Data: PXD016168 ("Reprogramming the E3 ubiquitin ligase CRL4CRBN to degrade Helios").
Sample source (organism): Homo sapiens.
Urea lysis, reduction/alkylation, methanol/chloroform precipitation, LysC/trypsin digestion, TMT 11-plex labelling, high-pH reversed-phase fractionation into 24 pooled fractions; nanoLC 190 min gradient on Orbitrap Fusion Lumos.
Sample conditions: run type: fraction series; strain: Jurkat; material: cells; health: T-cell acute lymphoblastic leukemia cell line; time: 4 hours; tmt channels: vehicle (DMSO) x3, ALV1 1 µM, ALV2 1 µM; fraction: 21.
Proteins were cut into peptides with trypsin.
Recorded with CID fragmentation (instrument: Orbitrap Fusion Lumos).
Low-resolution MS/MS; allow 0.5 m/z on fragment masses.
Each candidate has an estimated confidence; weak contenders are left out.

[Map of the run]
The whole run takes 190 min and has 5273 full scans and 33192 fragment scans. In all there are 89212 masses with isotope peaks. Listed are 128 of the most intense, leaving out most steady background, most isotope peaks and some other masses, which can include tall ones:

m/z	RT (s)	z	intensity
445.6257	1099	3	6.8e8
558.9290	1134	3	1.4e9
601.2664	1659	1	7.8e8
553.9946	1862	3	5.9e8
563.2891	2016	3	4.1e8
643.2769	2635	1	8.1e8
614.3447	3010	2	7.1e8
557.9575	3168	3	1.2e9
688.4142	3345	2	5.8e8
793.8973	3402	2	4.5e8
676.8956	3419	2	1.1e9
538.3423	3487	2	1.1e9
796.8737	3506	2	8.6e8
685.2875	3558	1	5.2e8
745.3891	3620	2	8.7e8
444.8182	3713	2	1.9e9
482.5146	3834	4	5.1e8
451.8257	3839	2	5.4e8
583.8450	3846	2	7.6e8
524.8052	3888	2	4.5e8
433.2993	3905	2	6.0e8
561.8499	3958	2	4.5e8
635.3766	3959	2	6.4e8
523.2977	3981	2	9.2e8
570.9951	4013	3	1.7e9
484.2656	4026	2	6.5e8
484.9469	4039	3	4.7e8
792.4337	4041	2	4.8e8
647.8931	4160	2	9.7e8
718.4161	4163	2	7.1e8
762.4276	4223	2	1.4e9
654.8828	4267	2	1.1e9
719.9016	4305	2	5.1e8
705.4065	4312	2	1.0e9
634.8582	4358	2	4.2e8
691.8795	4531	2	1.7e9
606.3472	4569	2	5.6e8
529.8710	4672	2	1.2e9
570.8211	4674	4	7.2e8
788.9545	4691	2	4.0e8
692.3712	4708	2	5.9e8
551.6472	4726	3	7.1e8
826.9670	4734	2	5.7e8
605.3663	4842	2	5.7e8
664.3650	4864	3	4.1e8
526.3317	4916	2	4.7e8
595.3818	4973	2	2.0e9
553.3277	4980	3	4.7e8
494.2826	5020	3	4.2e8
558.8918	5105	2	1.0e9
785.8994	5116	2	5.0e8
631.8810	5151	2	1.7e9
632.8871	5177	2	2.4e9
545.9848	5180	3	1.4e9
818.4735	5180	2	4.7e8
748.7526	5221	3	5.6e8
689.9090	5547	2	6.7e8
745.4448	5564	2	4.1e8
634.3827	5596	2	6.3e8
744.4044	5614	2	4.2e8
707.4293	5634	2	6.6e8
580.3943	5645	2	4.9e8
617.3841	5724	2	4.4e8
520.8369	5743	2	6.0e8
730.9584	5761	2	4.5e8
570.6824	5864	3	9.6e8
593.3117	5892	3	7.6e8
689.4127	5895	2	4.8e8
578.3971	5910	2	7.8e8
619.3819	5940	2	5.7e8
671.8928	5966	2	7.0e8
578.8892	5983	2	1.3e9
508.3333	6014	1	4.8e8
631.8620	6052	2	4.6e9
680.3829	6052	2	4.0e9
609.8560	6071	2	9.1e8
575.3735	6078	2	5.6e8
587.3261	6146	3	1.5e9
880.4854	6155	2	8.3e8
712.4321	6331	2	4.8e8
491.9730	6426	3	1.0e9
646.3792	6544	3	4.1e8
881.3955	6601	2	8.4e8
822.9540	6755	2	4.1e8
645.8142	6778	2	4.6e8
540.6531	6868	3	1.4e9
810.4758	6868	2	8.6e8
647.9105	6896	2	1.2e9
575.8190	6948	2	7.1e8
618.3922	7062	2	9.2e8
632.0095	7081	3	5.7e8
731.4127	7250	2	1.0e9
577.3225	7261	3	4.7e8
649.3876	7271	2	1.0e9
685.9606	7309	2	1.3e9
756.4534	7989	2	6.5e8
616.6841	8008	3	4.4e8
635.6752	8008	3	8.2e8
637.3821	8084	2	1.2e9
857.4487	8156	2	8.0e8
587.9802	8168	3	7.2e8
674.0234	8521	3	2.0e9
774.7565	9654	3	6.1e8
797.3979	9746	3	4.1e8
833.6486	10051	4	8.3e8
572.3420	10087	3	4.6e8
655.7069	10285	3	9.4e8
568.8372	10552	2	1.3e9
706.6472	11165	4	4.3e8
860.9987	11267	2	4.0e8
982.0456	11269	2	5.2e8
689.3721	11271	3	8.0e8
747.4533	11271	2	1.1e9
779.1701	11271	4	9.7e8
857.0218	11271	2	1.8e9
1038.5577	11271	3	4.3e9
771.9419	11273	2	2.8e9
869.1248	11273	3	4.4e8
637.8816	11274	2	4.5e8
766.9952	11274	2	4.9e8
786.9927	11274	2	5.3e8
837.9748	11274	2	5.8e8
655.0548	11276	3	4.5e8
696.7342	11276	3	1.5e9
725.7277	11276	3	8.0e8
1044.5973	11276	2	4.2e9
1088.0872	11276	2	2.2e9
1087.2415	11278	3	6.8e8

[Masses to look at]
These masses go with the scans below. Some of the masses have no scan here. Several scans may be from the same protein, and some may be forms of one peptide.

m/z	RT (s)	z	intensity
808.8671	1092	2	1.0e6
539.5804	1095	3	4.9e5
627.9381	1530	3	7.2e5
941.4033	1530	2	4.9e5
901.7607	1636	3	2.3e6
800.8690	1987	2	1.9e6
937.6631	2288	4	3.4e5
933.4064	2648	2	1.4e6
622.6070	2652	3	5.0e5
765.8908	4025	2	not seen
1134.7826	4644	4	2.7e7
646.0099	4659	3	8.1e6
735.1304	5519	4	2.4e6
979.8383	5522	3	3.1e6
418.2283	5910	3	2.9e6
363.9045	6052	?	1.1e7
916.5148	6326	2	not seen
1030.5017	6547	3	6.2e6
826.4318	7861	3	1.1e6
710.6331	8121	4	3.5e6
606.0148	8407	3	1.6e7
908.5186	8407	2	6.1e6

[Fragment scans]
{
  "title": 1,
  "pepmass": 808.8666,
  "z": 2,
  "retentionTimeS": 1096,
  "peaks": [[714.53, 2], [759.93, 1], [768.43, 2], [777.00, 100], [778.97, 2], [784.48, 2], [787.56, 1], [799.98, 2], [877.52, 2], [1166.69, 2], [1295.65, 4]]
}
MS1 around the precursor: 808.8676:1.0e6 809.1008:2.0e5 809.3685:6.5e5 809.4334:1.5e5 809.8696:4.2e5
Putative peptide: [TMT6plex]-EQQVYC[Carbamidomethyl]EEM[Oxidation]R
Match probability: 0.90
Close rivals: none in contention
From: Mitofusin-2 (MFN2, O95140)
Ion assignments: precursor-H2O++ at 799.98, b5 at 877.52, b7 at 1166.69, b8 at 1295.65

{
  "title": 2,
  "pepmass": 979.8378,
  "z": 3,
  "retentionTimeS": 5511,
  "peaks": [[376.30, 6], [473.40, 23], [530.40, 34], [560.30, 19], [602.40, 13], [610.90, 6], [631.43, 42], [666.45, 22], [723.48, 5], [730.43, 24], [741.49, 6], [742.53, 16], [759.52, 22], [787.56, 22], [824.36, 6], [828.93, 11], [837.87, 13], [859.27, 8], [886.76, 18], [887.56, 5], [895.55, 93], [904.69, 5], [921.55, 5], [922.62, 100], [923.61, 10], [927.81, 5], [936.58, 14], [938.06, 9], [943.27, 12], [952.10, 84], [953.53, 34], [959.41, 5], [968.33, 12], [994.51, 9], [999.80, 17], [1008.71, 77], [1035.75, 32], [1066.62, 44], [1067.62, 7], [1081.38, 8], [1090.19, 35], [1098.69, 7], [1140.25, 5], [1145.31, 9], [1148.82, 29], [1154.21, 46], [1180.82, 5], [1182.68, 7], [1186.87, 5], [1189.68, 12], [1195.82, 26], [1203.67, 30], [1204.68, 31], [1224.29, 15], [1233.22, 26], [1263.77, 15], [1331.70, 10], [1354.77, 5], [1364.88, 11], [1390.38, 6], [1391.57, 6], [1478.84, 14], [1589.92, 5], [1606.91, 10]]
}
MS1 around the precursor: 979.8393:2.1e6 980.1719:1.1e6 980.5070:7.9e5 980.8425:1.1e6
Putative peptide: [TMT6plex]-NTDYTELHQQNTDLIYQTGPK[TMT6plex]
Match probability: 0.99
Close rivals: none in contention
From: Golgin subfamily A member 5 (GOLGA5, Q8TBA6)
Ion assignments: y1 at 376.30, y2 at 473.40, y3 at 530.40, b3 at 560.30, b8++ at 602.40, y4 at 631.43, b9++ at 666.45, b4 at 723.48, b10++ at 730.43, y5-H2O at 741.49, y5-NH3 at 742.53, y5 at 759.52, b11++ at 787.56, b5 at 824.36, b12-H2O++ at 828.93, b12++ at 837.87, y13-H2O++ at 859.27, b13++ at 895.55, y6-H2O at 904.69, y6 at 922.62, y6 13C at 923.61, y14-H2O++ at 927.81, y14++ at 936.58, b14-H2O++ at 943.27, b14++ at 952.10, b6 at 953.53, b15-H2O++ at 999.80, b15++ at 1008.71, y7 at 1035.75, b7 at 1066.62, b7 13C at 1067.62, b16++ at 1090.19, b17-H2O++ at 1145.31, y8 at 1148.82, b17++ at 1154.21, y18-H2O++ at 1180.82, y18++ at 1189.68, b18-H2O++ at 1195.82, b8 at 1203.67, b18++ at 1204.68, b19-H2O++ at 1224.29, b19++ at 1233.22, y9 at 1263.77, b9 at 1331.70, y10 at 1364.88, y11 at 1478.84, y12-NH3 at 1589.92, y12 at 1606.91

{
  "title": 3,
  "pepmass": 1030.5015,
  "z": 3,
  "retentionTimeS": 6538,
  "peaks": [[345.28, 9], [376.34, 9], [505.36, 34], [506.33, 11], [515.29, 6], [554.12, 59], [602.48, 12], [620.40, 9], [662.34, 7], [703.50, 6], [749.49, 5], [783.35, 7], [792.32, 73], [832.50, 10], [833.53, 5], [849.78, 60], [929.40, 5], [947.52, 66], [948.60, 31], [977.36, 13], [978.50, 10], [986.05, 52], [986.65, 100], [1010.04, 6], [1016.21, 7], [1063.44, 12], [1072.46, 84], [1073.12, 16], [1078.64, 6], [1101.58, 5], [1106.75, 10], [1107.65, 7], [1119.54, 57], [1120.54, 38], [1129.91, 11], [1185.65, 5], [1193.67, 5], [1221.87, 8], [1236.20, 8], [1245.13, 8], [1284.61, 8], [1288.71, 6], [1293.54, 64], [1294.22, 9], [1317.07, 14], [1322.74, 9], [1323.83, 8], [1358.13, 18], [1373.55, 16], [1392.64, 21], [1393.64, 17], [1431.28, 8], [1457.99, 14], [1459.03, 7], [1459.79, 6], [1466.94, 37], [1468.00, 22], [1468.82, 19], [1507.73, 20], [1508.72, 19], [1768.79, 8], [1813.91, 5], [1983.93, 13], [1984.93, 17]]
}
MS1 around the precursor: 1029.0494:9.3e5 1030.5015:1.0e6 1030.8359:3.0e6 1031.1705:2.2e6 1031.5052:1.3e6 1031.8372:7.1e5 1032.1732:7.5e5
Putative peptide: [TMT6plex]-DLGSTEDGDGTDDFLTDK[TMT6plex]EDEK[TMT6plex]
Match probability: 0.99
Close rivals: none in contention
From: Surfeit locus protein 2 (SURF2, Q15527)
Ion assignments: b1 at 345.28, y1 at 376.34, y2 at 505.36, y2 13C at 506.33, b3 at 515.29, y5++ at 554.12, y3 at 620.40, b5 at 703.50, y4 at 749.49, y9++ at 792.32, b6 at 832.50, b6 13C at 833.53, y10++ at 849.78, b7-H2O at 929.40, b7 at 947.52, b7 13C at 948.60, y13++ at 986.05, y15++ at 1072.46, b9-H2O at 1101.58, y5 at 1106.75, y5 13C at 1107.65, b9 at 1119.54, b9 13C at 1120.54, y16++ at 1129.91, y6 at 1221.87, b20++ at 1293.54, y20++ at 1317.07, y7 at 1322.74, y7 13C at 1323.83, y21++ at 1373.55, b12 at 1392.64, b12 13C at 1393.64, b13 at 1507.73, b13 13C at 1508.72, b17 at 1983.93, b17 13C at 1984.93

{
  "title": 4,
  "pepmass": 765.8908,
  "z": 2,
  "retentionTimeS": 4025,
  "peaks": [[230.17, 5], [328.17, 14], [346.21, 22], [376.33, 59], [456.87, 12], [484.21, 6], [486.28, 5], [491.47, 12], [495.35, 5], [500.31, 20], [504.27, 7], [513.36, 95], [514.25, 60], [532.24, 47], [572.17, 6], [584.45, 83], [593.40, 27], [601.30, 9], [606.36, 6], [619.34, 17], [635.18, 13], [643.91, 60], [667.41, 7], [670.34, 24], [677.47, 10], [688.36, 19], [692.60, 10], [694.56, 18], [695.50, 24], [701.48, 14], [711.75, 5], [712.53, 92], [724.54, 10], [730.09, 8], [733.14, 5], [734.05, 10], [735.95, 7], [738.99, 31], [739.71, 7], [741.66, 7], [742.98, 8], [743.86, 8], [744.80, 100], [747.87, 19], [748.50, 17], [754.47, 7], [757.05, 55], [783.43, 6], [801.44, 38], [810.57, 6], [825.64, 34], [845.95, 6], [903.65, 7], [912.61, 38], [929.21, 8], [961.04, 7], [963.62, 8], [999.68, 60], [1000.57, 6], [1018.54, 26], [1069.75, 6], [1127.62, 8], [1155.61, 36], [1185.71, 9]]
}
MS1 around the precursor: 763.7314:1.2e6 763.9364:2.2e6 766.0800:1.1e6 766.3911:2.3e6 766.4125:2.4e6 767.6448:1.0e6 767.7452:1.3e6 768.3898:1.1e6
Putative peptide: [Acetyl]-SDTWSSIQAHK[TMT6plex]
Match probability: 0.99
Close rivals: none in contention
From: N(6)-adenosine-methyltransferase catalytic subunit METTL3 (METTL3, Q86U44)
Ion assignments: b3-H2O at 328.17, b3 at 346.21, y1 at 376.33, y6++ at 456.87, y7-H2O++ at 491.47, y2-H2O at 495.35, y7++ at 500.31, a4 at 504.27, y2 at 513.36, b4 at 532.24, y3 at 584.45, y8++ at 593.40, b5-H2O at 601.30, b5 at 619.34, y9-H2O++ at 635.18, y9++ at 643.91, b6-H2O at 688.36, y10-H2O++ at 692.60, y4-H2O at 694.56, y4-NH3 at 695.50, y10++ at 701.48, y4 at 712.53, precursor-H2O++ at 757.05, b7-H2O at 801.44, y5 at 825.64, y6 at 912.61, y7 at 999.68, b9 at 1018.54, a10 at 1127.62, b10 at 1155.61, y8 at 1185.71

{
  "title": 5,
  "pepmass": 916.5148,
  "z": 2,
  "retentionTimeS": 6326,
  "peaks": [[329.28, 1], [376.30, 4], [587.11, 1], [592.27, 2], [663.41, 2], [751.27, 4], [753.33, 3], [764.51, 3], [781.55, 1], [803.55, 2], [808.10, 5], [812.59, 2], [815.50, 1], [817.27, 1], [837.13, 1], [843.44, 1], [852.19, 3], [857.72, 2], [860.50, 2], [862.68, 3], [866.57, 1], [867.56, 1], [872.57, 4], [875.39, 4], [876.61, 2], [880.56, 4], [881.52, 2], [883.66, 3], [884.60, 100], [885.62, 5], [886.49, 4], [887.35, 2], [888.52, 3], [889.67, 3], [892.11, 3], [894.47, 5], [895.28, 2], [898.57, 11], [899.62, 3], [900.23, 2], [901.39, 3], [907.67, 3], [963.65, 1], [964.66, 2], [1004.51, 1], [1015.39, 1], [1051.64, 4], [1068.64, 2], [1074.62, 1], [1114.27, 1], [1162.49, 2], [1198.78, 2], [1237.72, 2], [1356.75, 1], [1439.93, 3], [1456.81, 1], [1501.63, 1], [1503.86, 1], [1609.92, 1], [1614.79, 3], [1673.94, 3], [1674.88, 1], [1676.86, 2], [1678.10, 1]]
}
Putative peptide: [TMT6plex]-VM[Oxidation]GTFSTVTSTVK[TMT6plex]
Match probability: 0.90
Close rivals: none in contention
From: Signal recognition particle receptor subunit alpha (SRPRA, P08240)
Ion assignments: y1 at 376.30, y4 at 663.41, a5 at 753.33, y5 at 764.51, precursor-H2O++ at 907.67, y8 at 1051.64

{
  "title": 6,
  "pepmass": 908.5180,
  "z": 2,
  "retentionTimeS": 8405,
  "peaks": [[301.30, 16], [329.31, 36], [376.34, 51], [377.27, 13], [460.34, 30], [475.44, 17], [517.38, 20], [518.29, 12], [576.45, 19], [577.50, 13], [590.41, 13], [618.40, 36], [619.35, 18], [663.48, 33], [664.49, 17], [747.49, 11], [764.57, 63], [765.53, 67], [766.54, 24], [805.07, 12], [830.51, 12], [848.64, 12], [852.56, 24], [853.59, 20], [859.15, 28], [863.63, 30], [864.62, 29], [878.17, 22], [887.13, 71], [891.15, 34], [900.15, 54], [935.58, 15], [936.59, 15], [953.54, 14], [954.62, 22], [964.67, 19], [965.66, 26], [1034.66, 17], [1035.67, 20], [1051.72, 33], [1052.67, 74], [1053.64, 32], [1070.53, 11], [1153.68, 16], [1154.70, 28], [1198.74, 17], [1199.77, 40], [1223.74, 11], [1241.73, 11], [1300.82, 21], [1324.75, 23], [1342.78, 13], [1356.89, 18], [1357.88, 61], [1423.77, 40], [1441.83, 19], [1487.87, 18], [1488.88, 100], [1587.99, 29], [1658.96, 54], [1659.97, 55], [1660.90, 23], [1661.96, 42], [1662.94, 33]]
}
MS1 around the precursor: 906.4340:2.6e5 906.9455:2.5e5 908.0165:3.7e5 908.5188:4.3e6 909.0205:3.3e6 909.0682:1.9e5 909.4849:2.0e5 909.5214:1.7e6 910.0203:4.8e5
Relative to scan 5, the neutral mass is about 15.99 Da lighter. Recurring here: that scan's y1, y4, y5 and y8.
Putative peptide: [TMT6plex]-VMGTFSTVTSTVK[TMT6plex]
Match probability: 0.99
Close rivals: none in contention
From: Signal recognition particle receptor subunit alpha (SRPRA, P08240)
Ion assignments: a1 at 301.30, b1 at 329.31, y1 at 376.34, y1 13C at 377.27, b2 at 460.34, y2 at 475.44, b3 at 517.38, y3 at 576.45, a4 at 590.41, b4 at 618.40, b4 13C at 619.35, y4 at 663.48, y4 13C at 664.49, b5-H2O or y5-NH3 at 747.49, y5 at 764.57, b5 at 765.53, b5 13C at 766.54, b6 at 852.56, y6 at 863.63, b7-H2O at 935.58, b7 at 953.54, y7 at 964.67, b8-H2O or y8-NH3 at 1034.66, y8 at 1051.72, b8 at 1052.67, b8 13C at 1053.64, b9 at 1153.68, y9 at 1198.74, y11 at 1356.89, y12 at 1487.87

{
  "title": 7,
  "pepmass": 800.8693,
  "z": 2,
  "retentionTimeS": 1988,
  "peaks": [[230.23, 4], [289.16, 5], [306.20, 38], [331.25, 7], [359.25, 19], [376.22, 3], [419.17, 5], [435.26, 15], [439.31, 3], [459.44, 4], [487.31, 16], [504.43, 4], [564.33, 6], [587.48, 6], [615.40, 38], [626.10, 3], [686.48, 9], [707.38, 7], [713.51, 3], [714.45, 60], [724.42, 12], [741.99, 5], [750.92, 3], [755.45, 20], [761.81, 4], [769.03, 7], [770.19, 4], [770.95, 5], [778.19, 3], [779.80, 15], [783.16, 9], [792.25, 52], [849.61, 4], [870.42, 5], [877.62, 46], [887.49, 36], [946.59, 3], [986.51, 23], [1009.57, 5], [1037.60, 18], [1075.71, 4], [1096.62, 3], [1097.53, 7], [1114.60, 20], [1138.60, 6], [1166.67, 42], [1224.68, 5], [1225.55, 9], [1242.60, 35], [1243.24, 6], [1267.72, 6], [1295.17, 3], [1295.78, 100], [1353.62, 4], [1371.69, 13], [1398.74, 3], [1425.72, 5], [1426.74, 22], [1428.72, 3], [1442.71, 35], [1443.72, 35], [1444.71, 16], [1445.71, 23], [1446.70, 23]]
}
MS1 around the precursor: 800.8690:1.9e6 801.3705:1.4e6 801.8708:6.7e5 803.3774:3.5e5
Compared with scan 1, this peptide measures about 15.99 Da lighter. The peaks in common include that scan's b5, b7 and b8.
Putative peptide: [TMT6plex]-EQQVYC[Carbamidomethyl]EEMR
Match probability: 0.99
Close rivals: none in contention
From: Mitofusin-2 (MFN2, O95140)
Ion assignments: y2-NH3 at 289.16, y2 at 306.20, a1 at 331.25, b1 at 359.25, y3 at 435.26, a2 at 459.44, b2 at 487.31, y4 at 564.33, a3 at 587.48, b3 at 615.40, a4 at 686.48, y5-NH3 at 707.38, b4 at 714.45, y5 at 724.42, precursor-H2O++ at 792.25, a5 at 849.61, y6-NH3 at 870.42, b5 at 877.62, y6 at 887.49, y7 at 986.51, a6 at 1009.57, b6 at 1037.60, y8-H2O at 1096.62, y8-NH3 at 1097.53, y8 at 1114.60, a7 at 1138.60, b7 at 1166.67, y9-H2O at 1224.68, y9-NH3 at 1225.55, y9 at 1242.60, a8 at 1267.72, b8 at 1295.78, a9 at 1398.74, b9 at 1426.74

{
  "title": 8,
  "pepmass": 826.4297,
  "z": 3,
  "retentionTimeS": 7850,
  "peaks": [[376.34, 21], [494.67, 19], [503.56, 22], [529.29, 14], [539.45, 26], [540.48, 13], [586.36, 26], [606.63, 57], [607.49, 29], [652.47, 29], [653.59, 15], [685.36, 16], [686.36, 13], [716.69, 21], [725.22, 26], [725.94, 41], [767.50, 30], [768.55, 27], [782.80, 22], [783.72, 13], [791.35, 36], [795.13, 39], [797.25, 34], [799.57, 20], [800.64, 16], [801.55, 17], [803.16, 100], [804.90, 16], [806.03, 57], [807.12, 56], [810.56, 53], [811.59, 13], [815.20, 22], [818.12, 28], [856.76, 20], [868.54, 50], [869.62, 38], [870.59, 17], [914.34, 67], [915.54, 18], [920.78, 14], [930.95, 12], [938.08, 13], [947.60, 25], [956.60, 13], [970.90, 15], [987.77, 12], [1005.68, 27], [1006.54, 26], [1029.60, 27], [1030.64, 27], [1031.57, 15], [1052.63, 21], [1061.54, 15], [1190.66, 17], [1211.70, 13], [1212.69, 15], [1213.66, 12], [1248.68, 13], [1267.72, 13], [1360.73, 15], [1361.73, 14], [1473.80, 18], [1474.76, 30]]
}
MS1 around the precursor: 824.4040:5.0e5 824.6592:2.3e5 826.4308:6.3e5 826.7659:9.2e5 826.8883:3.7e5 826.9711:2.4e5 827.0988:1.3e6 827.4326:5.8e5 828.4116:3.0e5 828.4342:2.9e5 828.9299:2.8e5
Putative peptide: [TMT6plex]-QLDVNDDGC[Carbamidomethyl]ILHTDLYK[TMT6plex]
Match probability: 0.99
Close rivals: none in contention
From: EF-hand calcium-binding domain-containing protein 7 (EFCAB7, A8K855)
Ion assignments: y1 at 376.34, y6++ at 503.56, y2 at 539.45, b3 at 586.36, y3 at 652.47, y3 13C at 653.59, b4 at 685.36, y10++ at 725.22, y4 at 767.50, b5 at 799.57, y5 at 868.54, y6 at 1005.68, b7 at 1029.60

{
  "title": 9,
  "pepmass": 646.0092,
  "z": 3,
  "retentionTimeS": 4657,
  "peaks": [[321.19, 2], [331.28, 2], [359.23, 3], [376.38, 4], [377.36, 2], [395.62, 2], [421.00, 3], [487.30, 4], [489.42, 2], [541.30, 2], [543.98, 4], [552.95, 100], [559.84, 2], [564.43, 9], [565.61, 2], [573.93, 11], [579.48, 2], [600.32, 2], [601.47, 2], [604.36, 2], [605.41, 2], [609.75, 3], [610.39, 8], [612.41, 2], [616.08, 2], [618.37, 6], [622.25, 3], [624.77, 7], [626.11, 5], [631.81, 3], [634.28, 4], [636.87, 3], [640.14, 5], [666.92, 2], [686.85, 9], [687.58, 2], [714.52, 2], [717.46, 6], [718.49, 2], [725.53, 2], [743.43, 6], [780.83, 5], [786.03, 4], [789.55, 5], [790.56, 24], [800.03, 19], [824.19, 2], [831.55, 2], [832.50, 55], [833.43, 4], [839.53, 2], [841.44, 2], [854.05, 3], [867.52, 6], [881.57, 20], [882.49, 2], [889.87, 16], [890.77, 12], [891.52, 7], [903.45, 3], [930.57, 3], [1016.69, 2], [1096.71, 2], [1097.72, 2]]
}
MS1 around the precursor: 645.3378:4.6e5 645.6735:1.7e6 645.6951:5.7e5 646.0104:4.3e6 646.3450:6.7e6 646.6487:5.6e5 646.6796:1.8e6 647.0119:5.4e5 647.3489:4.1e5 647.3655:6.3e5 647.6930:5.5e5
Putative peptide: [TMT6plex]-EQMVDASRPELLYR
Match probability: 0.99
Close rivals: none in contention
From: Alpha-1,3-mannosyl-glycoprotein 2-beta-N-acetylglucosaminyltransferase (MGAT1, P26572)
Ion assignments: b2 at 487.30, y9++ at 552.95, y4 at 564.43, y4 13C at 565.61, b8++ at 573.93, b3-H2O at 600.32, y10++ at 610.39, b3 at 618.37, b10++ at 686.85, b4 at 717.46, b4 13C at 718.49, b11++ at 743.43, y13++ at 789.55, y6 at 790.56, b12++ at 800.03, b5 at 832.50, b5 13C at 833.43, b13++ at 881.57, b6 at 903.45

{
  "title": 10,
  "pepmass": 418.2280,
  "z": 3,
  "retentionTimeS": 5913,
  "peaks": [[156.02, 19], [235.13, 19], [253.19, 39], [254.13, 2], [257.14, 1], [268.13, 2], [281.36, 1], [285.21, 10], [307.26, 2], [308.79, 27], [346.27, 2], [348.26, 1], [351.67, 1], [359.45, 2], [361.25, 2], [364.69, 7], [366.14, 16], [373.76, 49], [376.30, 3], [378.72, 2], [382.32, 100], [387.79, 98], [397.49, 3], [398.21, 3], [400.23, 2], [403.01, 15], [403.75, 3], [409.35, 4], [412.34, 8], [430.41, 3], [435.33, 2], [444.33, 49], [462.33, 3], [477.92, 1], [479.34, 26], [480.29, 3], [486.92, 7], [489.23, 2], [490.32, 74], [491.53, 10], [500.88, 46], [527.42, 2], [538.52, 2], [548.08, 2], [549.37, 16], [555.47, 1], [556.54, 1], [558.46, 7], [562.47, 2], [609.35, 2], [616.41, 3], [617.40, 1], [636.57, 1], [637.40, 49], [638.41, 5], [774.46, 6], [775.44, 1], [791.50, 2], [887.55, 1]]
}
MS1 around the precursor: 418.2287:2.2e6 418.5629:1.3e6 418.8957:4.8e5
Putative peptide: [TMT6plex]-MEFHLIPH
Match probability: 0.99
Close rivals: none in contention
From: E3 ubiquitin-protein ligase DTX1 (DTX1, Q86Y01)
Ion assignments: y1 at 156.02, y2-H2O at 235.13, y2 at 253.19, y5++ at 308.79, b1 at 361.25, y3 at 366.14, y6++ at 382.32, b4++ at 387.79, precursor-H2O+++ at 412.34, b5++ at 444.33, a2 at 462.33, y4 at 479.34, y4 13C at 480.29, b2 at 490.32, b6++ at 500.88, b7++ at 549.37, a3 at 609.35, y5 at 616.41, y5 13C at 617.40, b3 at 637.40, b3 13C at 638.41, b4 at 774.46, b4 13C at 775.44, b5 at 887.55

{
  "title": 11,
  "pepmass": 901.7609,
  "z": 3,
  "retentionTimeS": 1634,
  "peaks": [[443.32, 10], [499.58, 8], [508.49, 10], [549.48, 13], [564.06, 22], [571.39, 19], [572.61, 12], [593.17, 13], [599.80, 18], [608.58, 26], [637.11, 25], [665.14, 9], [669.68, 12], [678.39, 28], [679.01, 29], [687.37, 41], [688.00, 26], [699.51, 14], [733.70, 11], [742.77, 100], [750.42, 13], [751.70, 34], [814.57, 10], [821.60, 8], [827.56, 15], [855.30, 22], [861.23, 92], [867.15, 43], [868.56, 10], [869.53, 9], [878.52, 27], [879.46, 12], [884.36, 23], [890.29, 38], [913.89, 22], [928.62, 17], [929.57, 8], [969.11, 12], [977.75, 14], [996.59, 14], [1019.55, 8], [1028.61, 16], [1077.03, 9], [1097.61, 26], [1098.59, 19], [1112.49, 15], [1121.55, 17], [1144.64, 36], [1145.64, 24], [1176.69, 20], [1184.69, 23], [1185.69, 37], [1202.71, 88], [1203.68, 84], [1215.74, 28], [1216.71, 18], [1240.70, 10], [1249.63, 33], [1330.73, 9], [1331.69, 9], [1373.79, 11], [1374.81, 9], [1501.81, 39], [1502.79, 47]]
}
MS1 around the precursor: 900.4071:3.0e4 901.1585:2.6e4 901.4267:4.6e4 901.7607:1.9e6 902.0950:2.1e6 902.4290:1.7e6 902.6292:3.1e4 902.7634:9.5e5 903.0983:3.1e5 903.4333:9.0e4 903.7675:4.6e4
Putative peptide: [TMT6plex]-NVQQDNSEAGTQPQVQTDAQQTS
Match probability: 0.99
Close rivals: none in contention
From: Heat shock protein 105 kDa (HSPH1, Q92598)
Ion assignments: b2 at 443.32, b3 at 571.39, b11-H2O++ at 678.39, b11++ at 687.37, b4 at 699.51, b12-H2O++ at 742.77, y7 at 750.42, b12++ at 751.70, b5 at 814.57, y8 at 878.52, y8 13C at 879.46, b15++ at 913.89, b6 at 928.62, b6 13C at 929.57, b16++ at 977.75, b8 at 1144.64, b8 13C at 1145.64, y11 at 1202.71, y11 13C at 1203.68, b9 at 1215.74, b9 13C at 1216.71, y12 at 1330.73, b11 at 1373.79, b11 13C at 1374.81, b12 at 1501.81

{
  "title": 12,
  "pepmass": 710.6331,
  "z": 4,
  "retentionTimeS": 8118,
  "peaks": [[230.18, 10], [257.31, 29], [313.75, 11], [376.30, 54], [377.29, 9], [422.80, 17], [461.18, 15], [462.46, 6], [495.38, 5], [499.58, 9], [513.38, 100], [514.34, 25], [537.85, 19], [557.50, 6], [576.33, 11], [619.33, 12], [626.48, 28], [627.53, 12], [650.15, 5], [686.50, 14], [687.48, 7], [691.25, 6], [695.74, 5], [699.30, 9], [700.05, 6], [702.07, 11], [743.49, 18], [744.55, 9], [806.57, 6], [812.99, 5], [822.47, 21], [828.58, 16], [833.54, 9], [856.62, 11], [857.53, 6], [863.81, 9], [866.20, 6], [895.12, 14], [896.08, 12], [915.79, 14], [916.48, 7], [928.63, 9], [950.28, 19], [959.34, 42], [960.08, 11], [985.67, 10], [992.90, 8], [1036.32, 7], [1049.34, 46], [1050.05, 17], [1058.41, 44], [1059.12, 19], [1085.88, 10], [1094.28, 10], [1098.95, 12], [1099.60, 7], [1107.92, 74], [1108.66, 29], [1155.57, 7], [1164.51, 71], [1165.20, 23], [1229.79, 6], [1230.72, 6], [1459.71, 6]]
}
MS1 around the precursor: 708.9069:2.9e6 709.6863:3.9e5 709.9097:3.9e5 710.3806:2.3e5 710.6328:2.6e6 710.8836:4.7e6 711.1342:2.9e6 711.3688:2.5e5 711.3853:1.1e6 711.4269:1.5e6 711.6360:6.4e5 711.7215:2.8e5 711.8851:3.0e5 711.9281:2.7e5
Putative peptide: [TMT6plex]-LTLEGLEEDDDDRVSPTVLHK[TMT6plex]
Match probability: 0.99
Close rivals: none in contention
From: Glycerophosphocholine phosphodiesterase GPCPD1 (GPCPD1, Q9NPB8)
Ion assignments: y2++ at 257.31, y3++ at 313.75, y1 at 376.30, y1 13C at 377.29, y10+++ at 461.18, y6++ at 462.46, y2-H2O at 495.38, y11+++ at 499.58, y2 at 513.38, y2 13C at 514.34, y12+++ at 537.85, b3 at 557.50, y13+++ at 576.33, y14+++ at 619.33, y3 at 626.48, y3 13C at 627.53, b4 at 686.50, b4 13C at 687.48, y10++ at 691.25, b5 at 743.49, b5 13C at 744.55, b20+++ at 822.47, a6 at 828.58, b6 at 856.62, b6 13C at 857.53, y13++ at 863.81, b13++ at 866.20, b14++ at 915.79, b15++ at 959.34, b7 at 985.67, y15++ at 992.90, y16++ at 1049.34, b17++ at 1058.41, b18++ at 1107.92, b19++ at 1164.51, b9 at 1229.79, b9 13C at 1230.72, b11 at 1459.71

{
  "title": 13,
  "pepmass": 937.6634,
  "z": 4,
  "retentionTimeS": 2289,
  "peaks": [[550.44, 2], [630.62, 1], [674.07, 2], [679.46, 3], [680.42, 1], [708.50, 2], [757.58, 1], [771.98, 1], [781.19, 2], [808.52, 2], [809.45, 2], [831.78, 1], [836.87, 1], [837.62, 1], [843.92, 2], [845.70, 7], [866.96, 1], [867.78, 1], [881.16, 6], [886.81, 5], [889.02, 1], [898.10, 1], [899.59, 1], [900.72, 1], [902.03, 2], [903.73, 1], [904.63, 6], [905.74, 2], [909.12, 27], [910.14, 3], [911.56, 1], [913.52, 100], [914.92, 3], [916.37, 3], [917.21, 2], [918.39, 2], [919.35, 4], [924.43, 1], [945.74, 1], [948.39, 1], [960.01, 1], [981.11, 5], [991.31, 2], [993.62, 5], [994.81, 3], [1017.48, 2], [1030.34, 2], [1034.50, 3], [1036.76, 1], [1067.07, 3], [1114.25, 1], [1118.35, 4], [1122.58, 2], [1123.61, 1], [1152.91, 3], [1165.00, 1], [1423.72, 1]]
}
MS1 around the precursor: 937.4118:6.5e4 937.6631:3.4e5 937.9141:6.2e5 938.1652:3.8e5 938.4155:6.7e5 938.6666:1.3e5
Putative peptide: [TMT6plex]-TIEENSFGSQTHEAASNSDS[Phospho]SHEGQEESSK[TMT6plex]
Match probability: 0.50
Close rivals: [TMT6plex]-TIEENSFGSQTHEAASNSDSS[Phospho]HEGQEESSK[TMT6plex] 0.40; [TMT6plex]-TIEENSFGSQTHEAASNS[Phospho]DSSHEGQEESSK[TMT6plex] 0.10
Same sequence; the site is what is uncertain.
From: Golgin subfamily A member 5 (GOLGA5, Q8TBA6)
Ion assignments under the best match: y4 at 679.46, y4 13C at 680.42, b13++ at 845.70, b23-H3PO4+++ at 886.81, precursor-H3PO4++++ at 913.52, b26-H3PO4+++ at 991.31, y7 at 993.62, y7 13C at 994.81, b27-H3PO4+++ at 1034.50, b19++ at 1118.35, y8 at 1122.58, y8 13C at 1123.61, b20-H3PO4++ at 1152.91

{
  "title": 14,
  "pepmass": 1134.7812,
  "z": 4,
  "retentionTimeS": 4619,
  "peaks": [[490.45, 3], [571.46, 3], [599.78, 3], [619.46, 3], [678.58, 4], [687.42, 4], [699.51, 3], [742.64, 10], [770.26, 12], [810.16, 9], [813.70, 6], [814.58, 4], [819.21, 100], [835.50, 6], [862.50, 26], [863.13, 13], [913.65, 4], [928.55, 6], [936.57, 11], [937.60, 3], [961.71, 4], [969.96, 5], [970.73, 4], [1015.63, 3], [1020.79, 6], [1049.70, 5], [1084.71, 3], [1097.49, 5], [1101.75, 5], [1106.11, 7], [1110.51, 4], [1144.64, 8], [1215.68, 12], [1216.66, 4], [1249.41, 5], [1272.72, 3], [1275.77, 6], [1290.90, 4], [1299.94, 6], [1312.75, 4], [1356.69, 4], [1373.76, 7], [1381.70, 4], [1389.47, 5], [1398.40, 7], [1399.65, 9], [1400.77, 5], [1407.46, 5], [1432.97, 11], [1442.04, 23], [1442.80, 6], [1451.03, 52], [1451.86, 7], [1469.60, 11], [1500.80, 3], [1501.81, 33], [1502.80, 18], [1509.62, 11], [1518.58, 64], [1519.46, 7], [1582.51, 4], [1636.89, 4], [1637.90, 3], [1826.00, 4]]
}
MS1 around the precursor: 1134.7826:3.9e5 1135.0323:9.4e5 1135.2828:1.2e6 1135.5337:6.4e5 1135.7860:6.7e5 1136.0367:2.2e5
Relative to scan 11, the neutral mass is about 1832.83 Da heavier. The peaks in common include that scan's b3, b4, b6, b8, b9, b11 and b12.
Putative peptide: [TMT6plex]-NVQQDNSEAGTQPQVQTDAQQTSQSPPS[Phospho]PELTSEENK[TMT6plex]
Match probability: 0.95
Close rivals: none in contention
From: Heat shock protein 105 kDa (HSPH1, Q92598)
Ion assignments: y2 at 490.45, b3 at 571.46, y3 at 619.46, b4 at 699.51, y12-H3PO4++ or y11++ at 770.26, y12-H2O++ at 810.16, y13-H3PO4++ at 813.70, y12++ at 819.21, y5 at 835.50, y13++ at 862.50, b6 at 928.55, y6 at 936.57, y6 13C at 937.60, b7 at 1015.63, y7 at 1049.70, y17++ at 1084.71, b8 at 1144.64, b9 at 1215.68, b9 13C at 1216.66, b21++ at 1249.41, b10 at 1272.72, y9 at 1275.77, b22++ at 1299.94, b11 at 1373.76, b24-H2O++ at 1398.40, b24++ at 1407.46, b25-H2O++ at 1442.04, b25++ at 1451.03, y25-H3PO4++ or y24++ at 1469.60, b12 at 1501.81, b12 13C at 1502.80, y25-H2O++ or y25-NH3++ at 1509.62, y25++ at 1518.58, y12 at 1636.89, y12 13C at 1637.90, b15 at 1826.00

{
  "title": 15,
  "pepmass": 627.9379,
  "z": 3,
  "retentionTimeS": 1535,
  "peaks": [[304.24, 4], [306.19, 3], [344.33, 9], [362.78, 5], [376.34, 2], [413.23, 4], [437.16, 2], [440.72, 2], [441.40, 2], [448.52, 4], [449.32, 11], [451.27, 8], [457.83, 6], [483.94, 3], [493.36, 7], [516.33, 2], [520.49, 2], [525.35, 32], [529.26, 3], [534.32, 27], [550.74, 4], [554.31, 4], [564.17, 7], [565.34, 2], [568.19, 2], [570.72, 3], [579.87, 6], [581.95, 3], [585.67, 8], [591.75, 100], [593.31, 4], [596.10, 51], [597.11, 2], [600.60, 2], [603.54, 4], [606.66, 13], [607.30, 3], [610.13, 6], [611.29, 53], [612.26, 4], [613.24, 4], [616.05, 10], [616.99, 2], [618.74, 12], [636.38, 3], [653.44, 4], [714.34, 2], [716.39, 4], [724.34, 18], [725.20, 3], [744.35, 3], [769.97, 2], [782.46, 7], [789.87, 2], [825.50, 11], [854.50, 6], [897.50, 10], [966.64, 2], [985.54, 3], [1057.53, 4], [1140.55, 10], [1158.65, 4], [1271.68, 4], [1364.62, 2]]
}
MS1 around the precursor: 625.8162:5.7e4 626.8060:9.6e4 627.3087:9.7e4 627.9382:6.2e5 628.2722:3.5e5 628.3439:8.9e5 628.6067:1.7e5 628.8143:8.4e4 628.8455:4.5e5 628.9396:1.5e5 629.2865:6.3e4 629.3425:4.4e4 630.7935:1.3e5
Putative peptide: [TMT6plex]-NPPDEDC[Carbamidomethyl]TIC[Carbamidomethyl]M[Oxidation]ER
Match probability: 0.99
Close rivals: none in contention
From: E3 ubiquitin-protein ligase DTX1 (DTX1, Q86Y01)
Ion assignments: y2 at 304.24, y4++ at 306.19, b1 at 344.33, y5++ at 362.78, b2 at 441.40, b6++ at 449.32, y3 at 451.27, y7++ at 493.36, b7++ at 529.26, y8++ at 550.74, b8++ at 579.87, y4-H2O at 593.31, y9-H2O++ or y9-NH3++ at 606.66, y4 at 611.29, y4 13C at 612.26, b4 at 653.44, b10++ at 716.39, y5 at 724.34, y5 13C at 725.20, y12++ at 769.97, b5 at 782.46, b11++ at 789.87, y6 at 825.50, b12++ at 854.50, b6 at 897.50, y7 at 985.54, b7 at 1057.53, b8-H2O at 1140.55, b8 at 1158.65, b9 at 1271.68

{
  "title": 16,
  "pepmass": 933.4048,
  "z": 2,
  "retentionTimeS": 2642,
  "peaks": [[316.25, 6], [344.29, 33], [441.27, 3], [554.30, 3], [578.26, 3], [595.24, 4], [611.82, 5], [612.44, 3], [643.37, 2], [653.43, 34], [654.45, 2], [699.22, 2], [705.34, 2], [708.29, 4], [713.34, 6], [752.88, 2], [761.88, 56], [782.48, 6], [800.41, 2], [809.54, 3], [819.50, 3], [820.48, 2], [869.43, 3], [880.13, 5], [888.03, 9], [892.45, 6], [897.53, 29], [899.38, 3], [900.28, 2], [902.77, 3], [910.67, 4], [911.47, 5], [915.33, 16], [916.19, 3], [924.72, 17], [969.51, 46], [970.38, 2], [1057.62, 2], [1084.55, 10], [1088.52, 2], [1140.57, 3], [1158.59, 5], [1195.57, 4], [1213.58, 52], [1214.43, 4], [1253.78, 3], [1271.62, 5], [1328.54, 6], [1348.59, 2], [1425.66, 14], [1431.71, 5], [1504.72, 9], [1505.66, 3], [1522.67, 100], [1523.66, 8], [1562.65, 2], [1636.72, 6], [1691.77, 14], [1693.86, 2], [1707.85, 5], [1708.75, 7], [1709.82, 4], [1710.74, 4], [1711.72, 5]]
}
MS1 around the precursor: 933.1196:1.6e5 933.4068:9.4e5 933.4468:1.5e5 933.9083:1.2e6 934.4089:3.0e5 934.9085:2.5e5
Compared with scan 15, this peptide measures about 16.00 Da lighter. Recurring here: scan 15's b1, b2, b4, b5, b6, b7, b8 and b9. Moved by the same mass, divided by the ion's charge: that scan's y4 to 595.24, y5 to 708.29, y6 to 809.54, y7 to 969.51, y12++ to 761.88.
Putative peptide: [TMT6plex]-NPPDEDC[Carbamidomethyl]TIC[Carbamidomethyl]MER
Match probability: 0.99
Close rivals: none in contention
From: E3 ubiquitin-protein ligase DTX1 (DTX1, Q86Y01)
Ion assignments: a1 at 316.25, b1 at 344.29, b2 at 441.27, y4-NH3 at 578.26, y4 at 595.24, b4 at 653.43, b4 13C at 654.45, y5 at 708.29, y11++ at 713.34, y12-H2O++ at 752.88, y12++ at 761.88, b5 at 782.48, y6 at 809.54, a6 at 869.43, b6 at 897.53, precursor-H2O++ at 924.72, y7 at 969.51, y7 13C at 970.38, b7 at 1057.62, y8 at 1084.55, b8-H2O at 1140.57, b8 at 1158.59, y9-H2O at 1195.57, y9 at 1213.58, y9 13C at 1214.43, b9-H2O at 1253.78, b9 at 1271.62, y10 at 1328.54, y11 at 1425.66, b10 at 1431.71, y12-H2O at 1504.72, y12 at 1522.67, y12 13C at 1523.66, b11 at 1562.65, b12 at 1691.77

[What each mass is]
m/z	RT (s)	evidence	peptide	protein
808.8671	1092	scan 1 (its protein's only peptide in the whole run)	[TMT6plex]-EQQVYC[Carbamidomethyl]EEM[Oxidation]R	MFN2 (rests on one peptide)
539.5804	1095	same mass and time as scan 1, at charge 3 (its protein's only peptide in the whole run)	[TMT6plex]-EQQVYC[Carbamidomethyl]EEM[Oxidation]R	MFN2 (rests on one peptide)
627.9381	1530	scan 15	[TMT6plex]-NPPDEDC[Carbamidomethyl]TIC[Carbamidomethyl]M[Oxidation]ER	DTX1
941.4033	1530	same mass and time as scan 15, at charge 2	[TMT6plex]-NPPDEDC[Carbamidomethyl]TIC[Carbamidomethyl]M[Oxidation]ER	DTX1
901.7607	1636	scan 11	[TMT6plex]-NVQQDNSEAGTQPQVQTDAQQTS	HSPH1
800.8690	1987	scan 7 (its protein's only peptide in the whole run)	[TMT6plex]-EQQVYC[Carbamidomethyl]EEMR	MFN2 (rests on one peptide)
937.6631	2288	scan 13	[TMT6plex]-TIEENSFGSQTHEAASNSDS[Phospho]SHEGQEESSK[TMT6plex] (site uncertain)	GOLGA5
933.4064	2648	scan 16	[TMT6plex]-NPPDEDC[Carbamidomethyl]TIC[Carbamidomethyl]MER	DTX1
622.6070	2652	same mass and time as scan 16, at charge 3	[TMT6plex]-NPPDEDC[Carbamidomethyl]TIC[Carbamidomethyl]MER	DTX1
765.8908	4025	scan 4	[Acetyl]-SDTWSSIQAHK[TMT6plex]	METTL3
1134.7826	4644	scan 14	[TMT6plex]-NVQQDNSEAGTQPQVQTDAQQTSQSPPS[Phospho]PELTSEENK[TMT6plex]	HSPH1
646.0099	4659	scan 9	[TMT6plex]-EQMVDASRPELLYR	MGAT1
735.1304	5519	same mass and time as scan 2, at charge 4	[TMT6plex]-NTDYTELHQQNTDLIYQTGPK[TMT6plex]	GOLGA5
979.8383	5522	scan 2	[TMT6plex]-NTDYTELHQQNTDLIYQTGPK[TMT6plex]	GOLGA5
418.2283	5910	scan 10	[TMT6plex]-MEFHLIPH	DTX1
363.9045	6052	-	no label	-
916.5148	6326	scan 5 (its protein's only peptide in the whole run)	[TMT6plex]-VM[Oxidation]GTFSTVTSTVK[TMT6plex]	SRPRA (rests on one peptide)
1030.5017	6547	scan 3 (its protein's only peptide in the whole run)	[TMT6plex]-DLGSTEDGDGTDDFLTDK[TMT6plex]EDEK[TMT6plex]	SURF2 (rests on one peptide)
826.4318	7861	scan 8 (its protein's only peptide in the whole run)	[TMT6plex]-QLDVNDDGC[Carbamidomethyl]ILHTDLYK[TMT6plex]	EFCAB7 (rests on one peptide)
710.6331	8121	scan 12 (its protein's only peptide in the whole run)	[TMT6plex]-LTLEGLEEDDDDRVSPTVLHK[TMT6plex]	GPCPD1 (rests on one peptide)
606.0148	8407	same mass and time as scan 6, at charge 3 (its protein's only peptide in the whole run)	[TMT6plex]-VMGTFSTVTSTVK[TMT6plex]	SRPRA (rests on one peptide)
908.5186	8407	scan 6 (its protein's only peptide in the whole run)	[TMT6plex]-VMGTFSTVTSTVK[TMT6plex]	SRPRA (rests on one peptide)

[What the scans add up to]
- Scans 2 and 13: 2 peptides of Golgin subfamily A member 5 (GOLGA5, Q8TBA6). These scans cover residues 39-59 and 170-199 of its 731 residues.
- Scans 10, 15 and 16: 2 peptides of E3 ubiquitin-protein ligase DTX1 (DTX1, Q86Y01). These scans cover residues 405-417 and 487-494 of its 620 residues.
- Scans 11 and 14: 2 peptides of Heat shock protein 105 kDa (HSPH1, Q92598). These scans cover residues 530-566 of its 858 residues.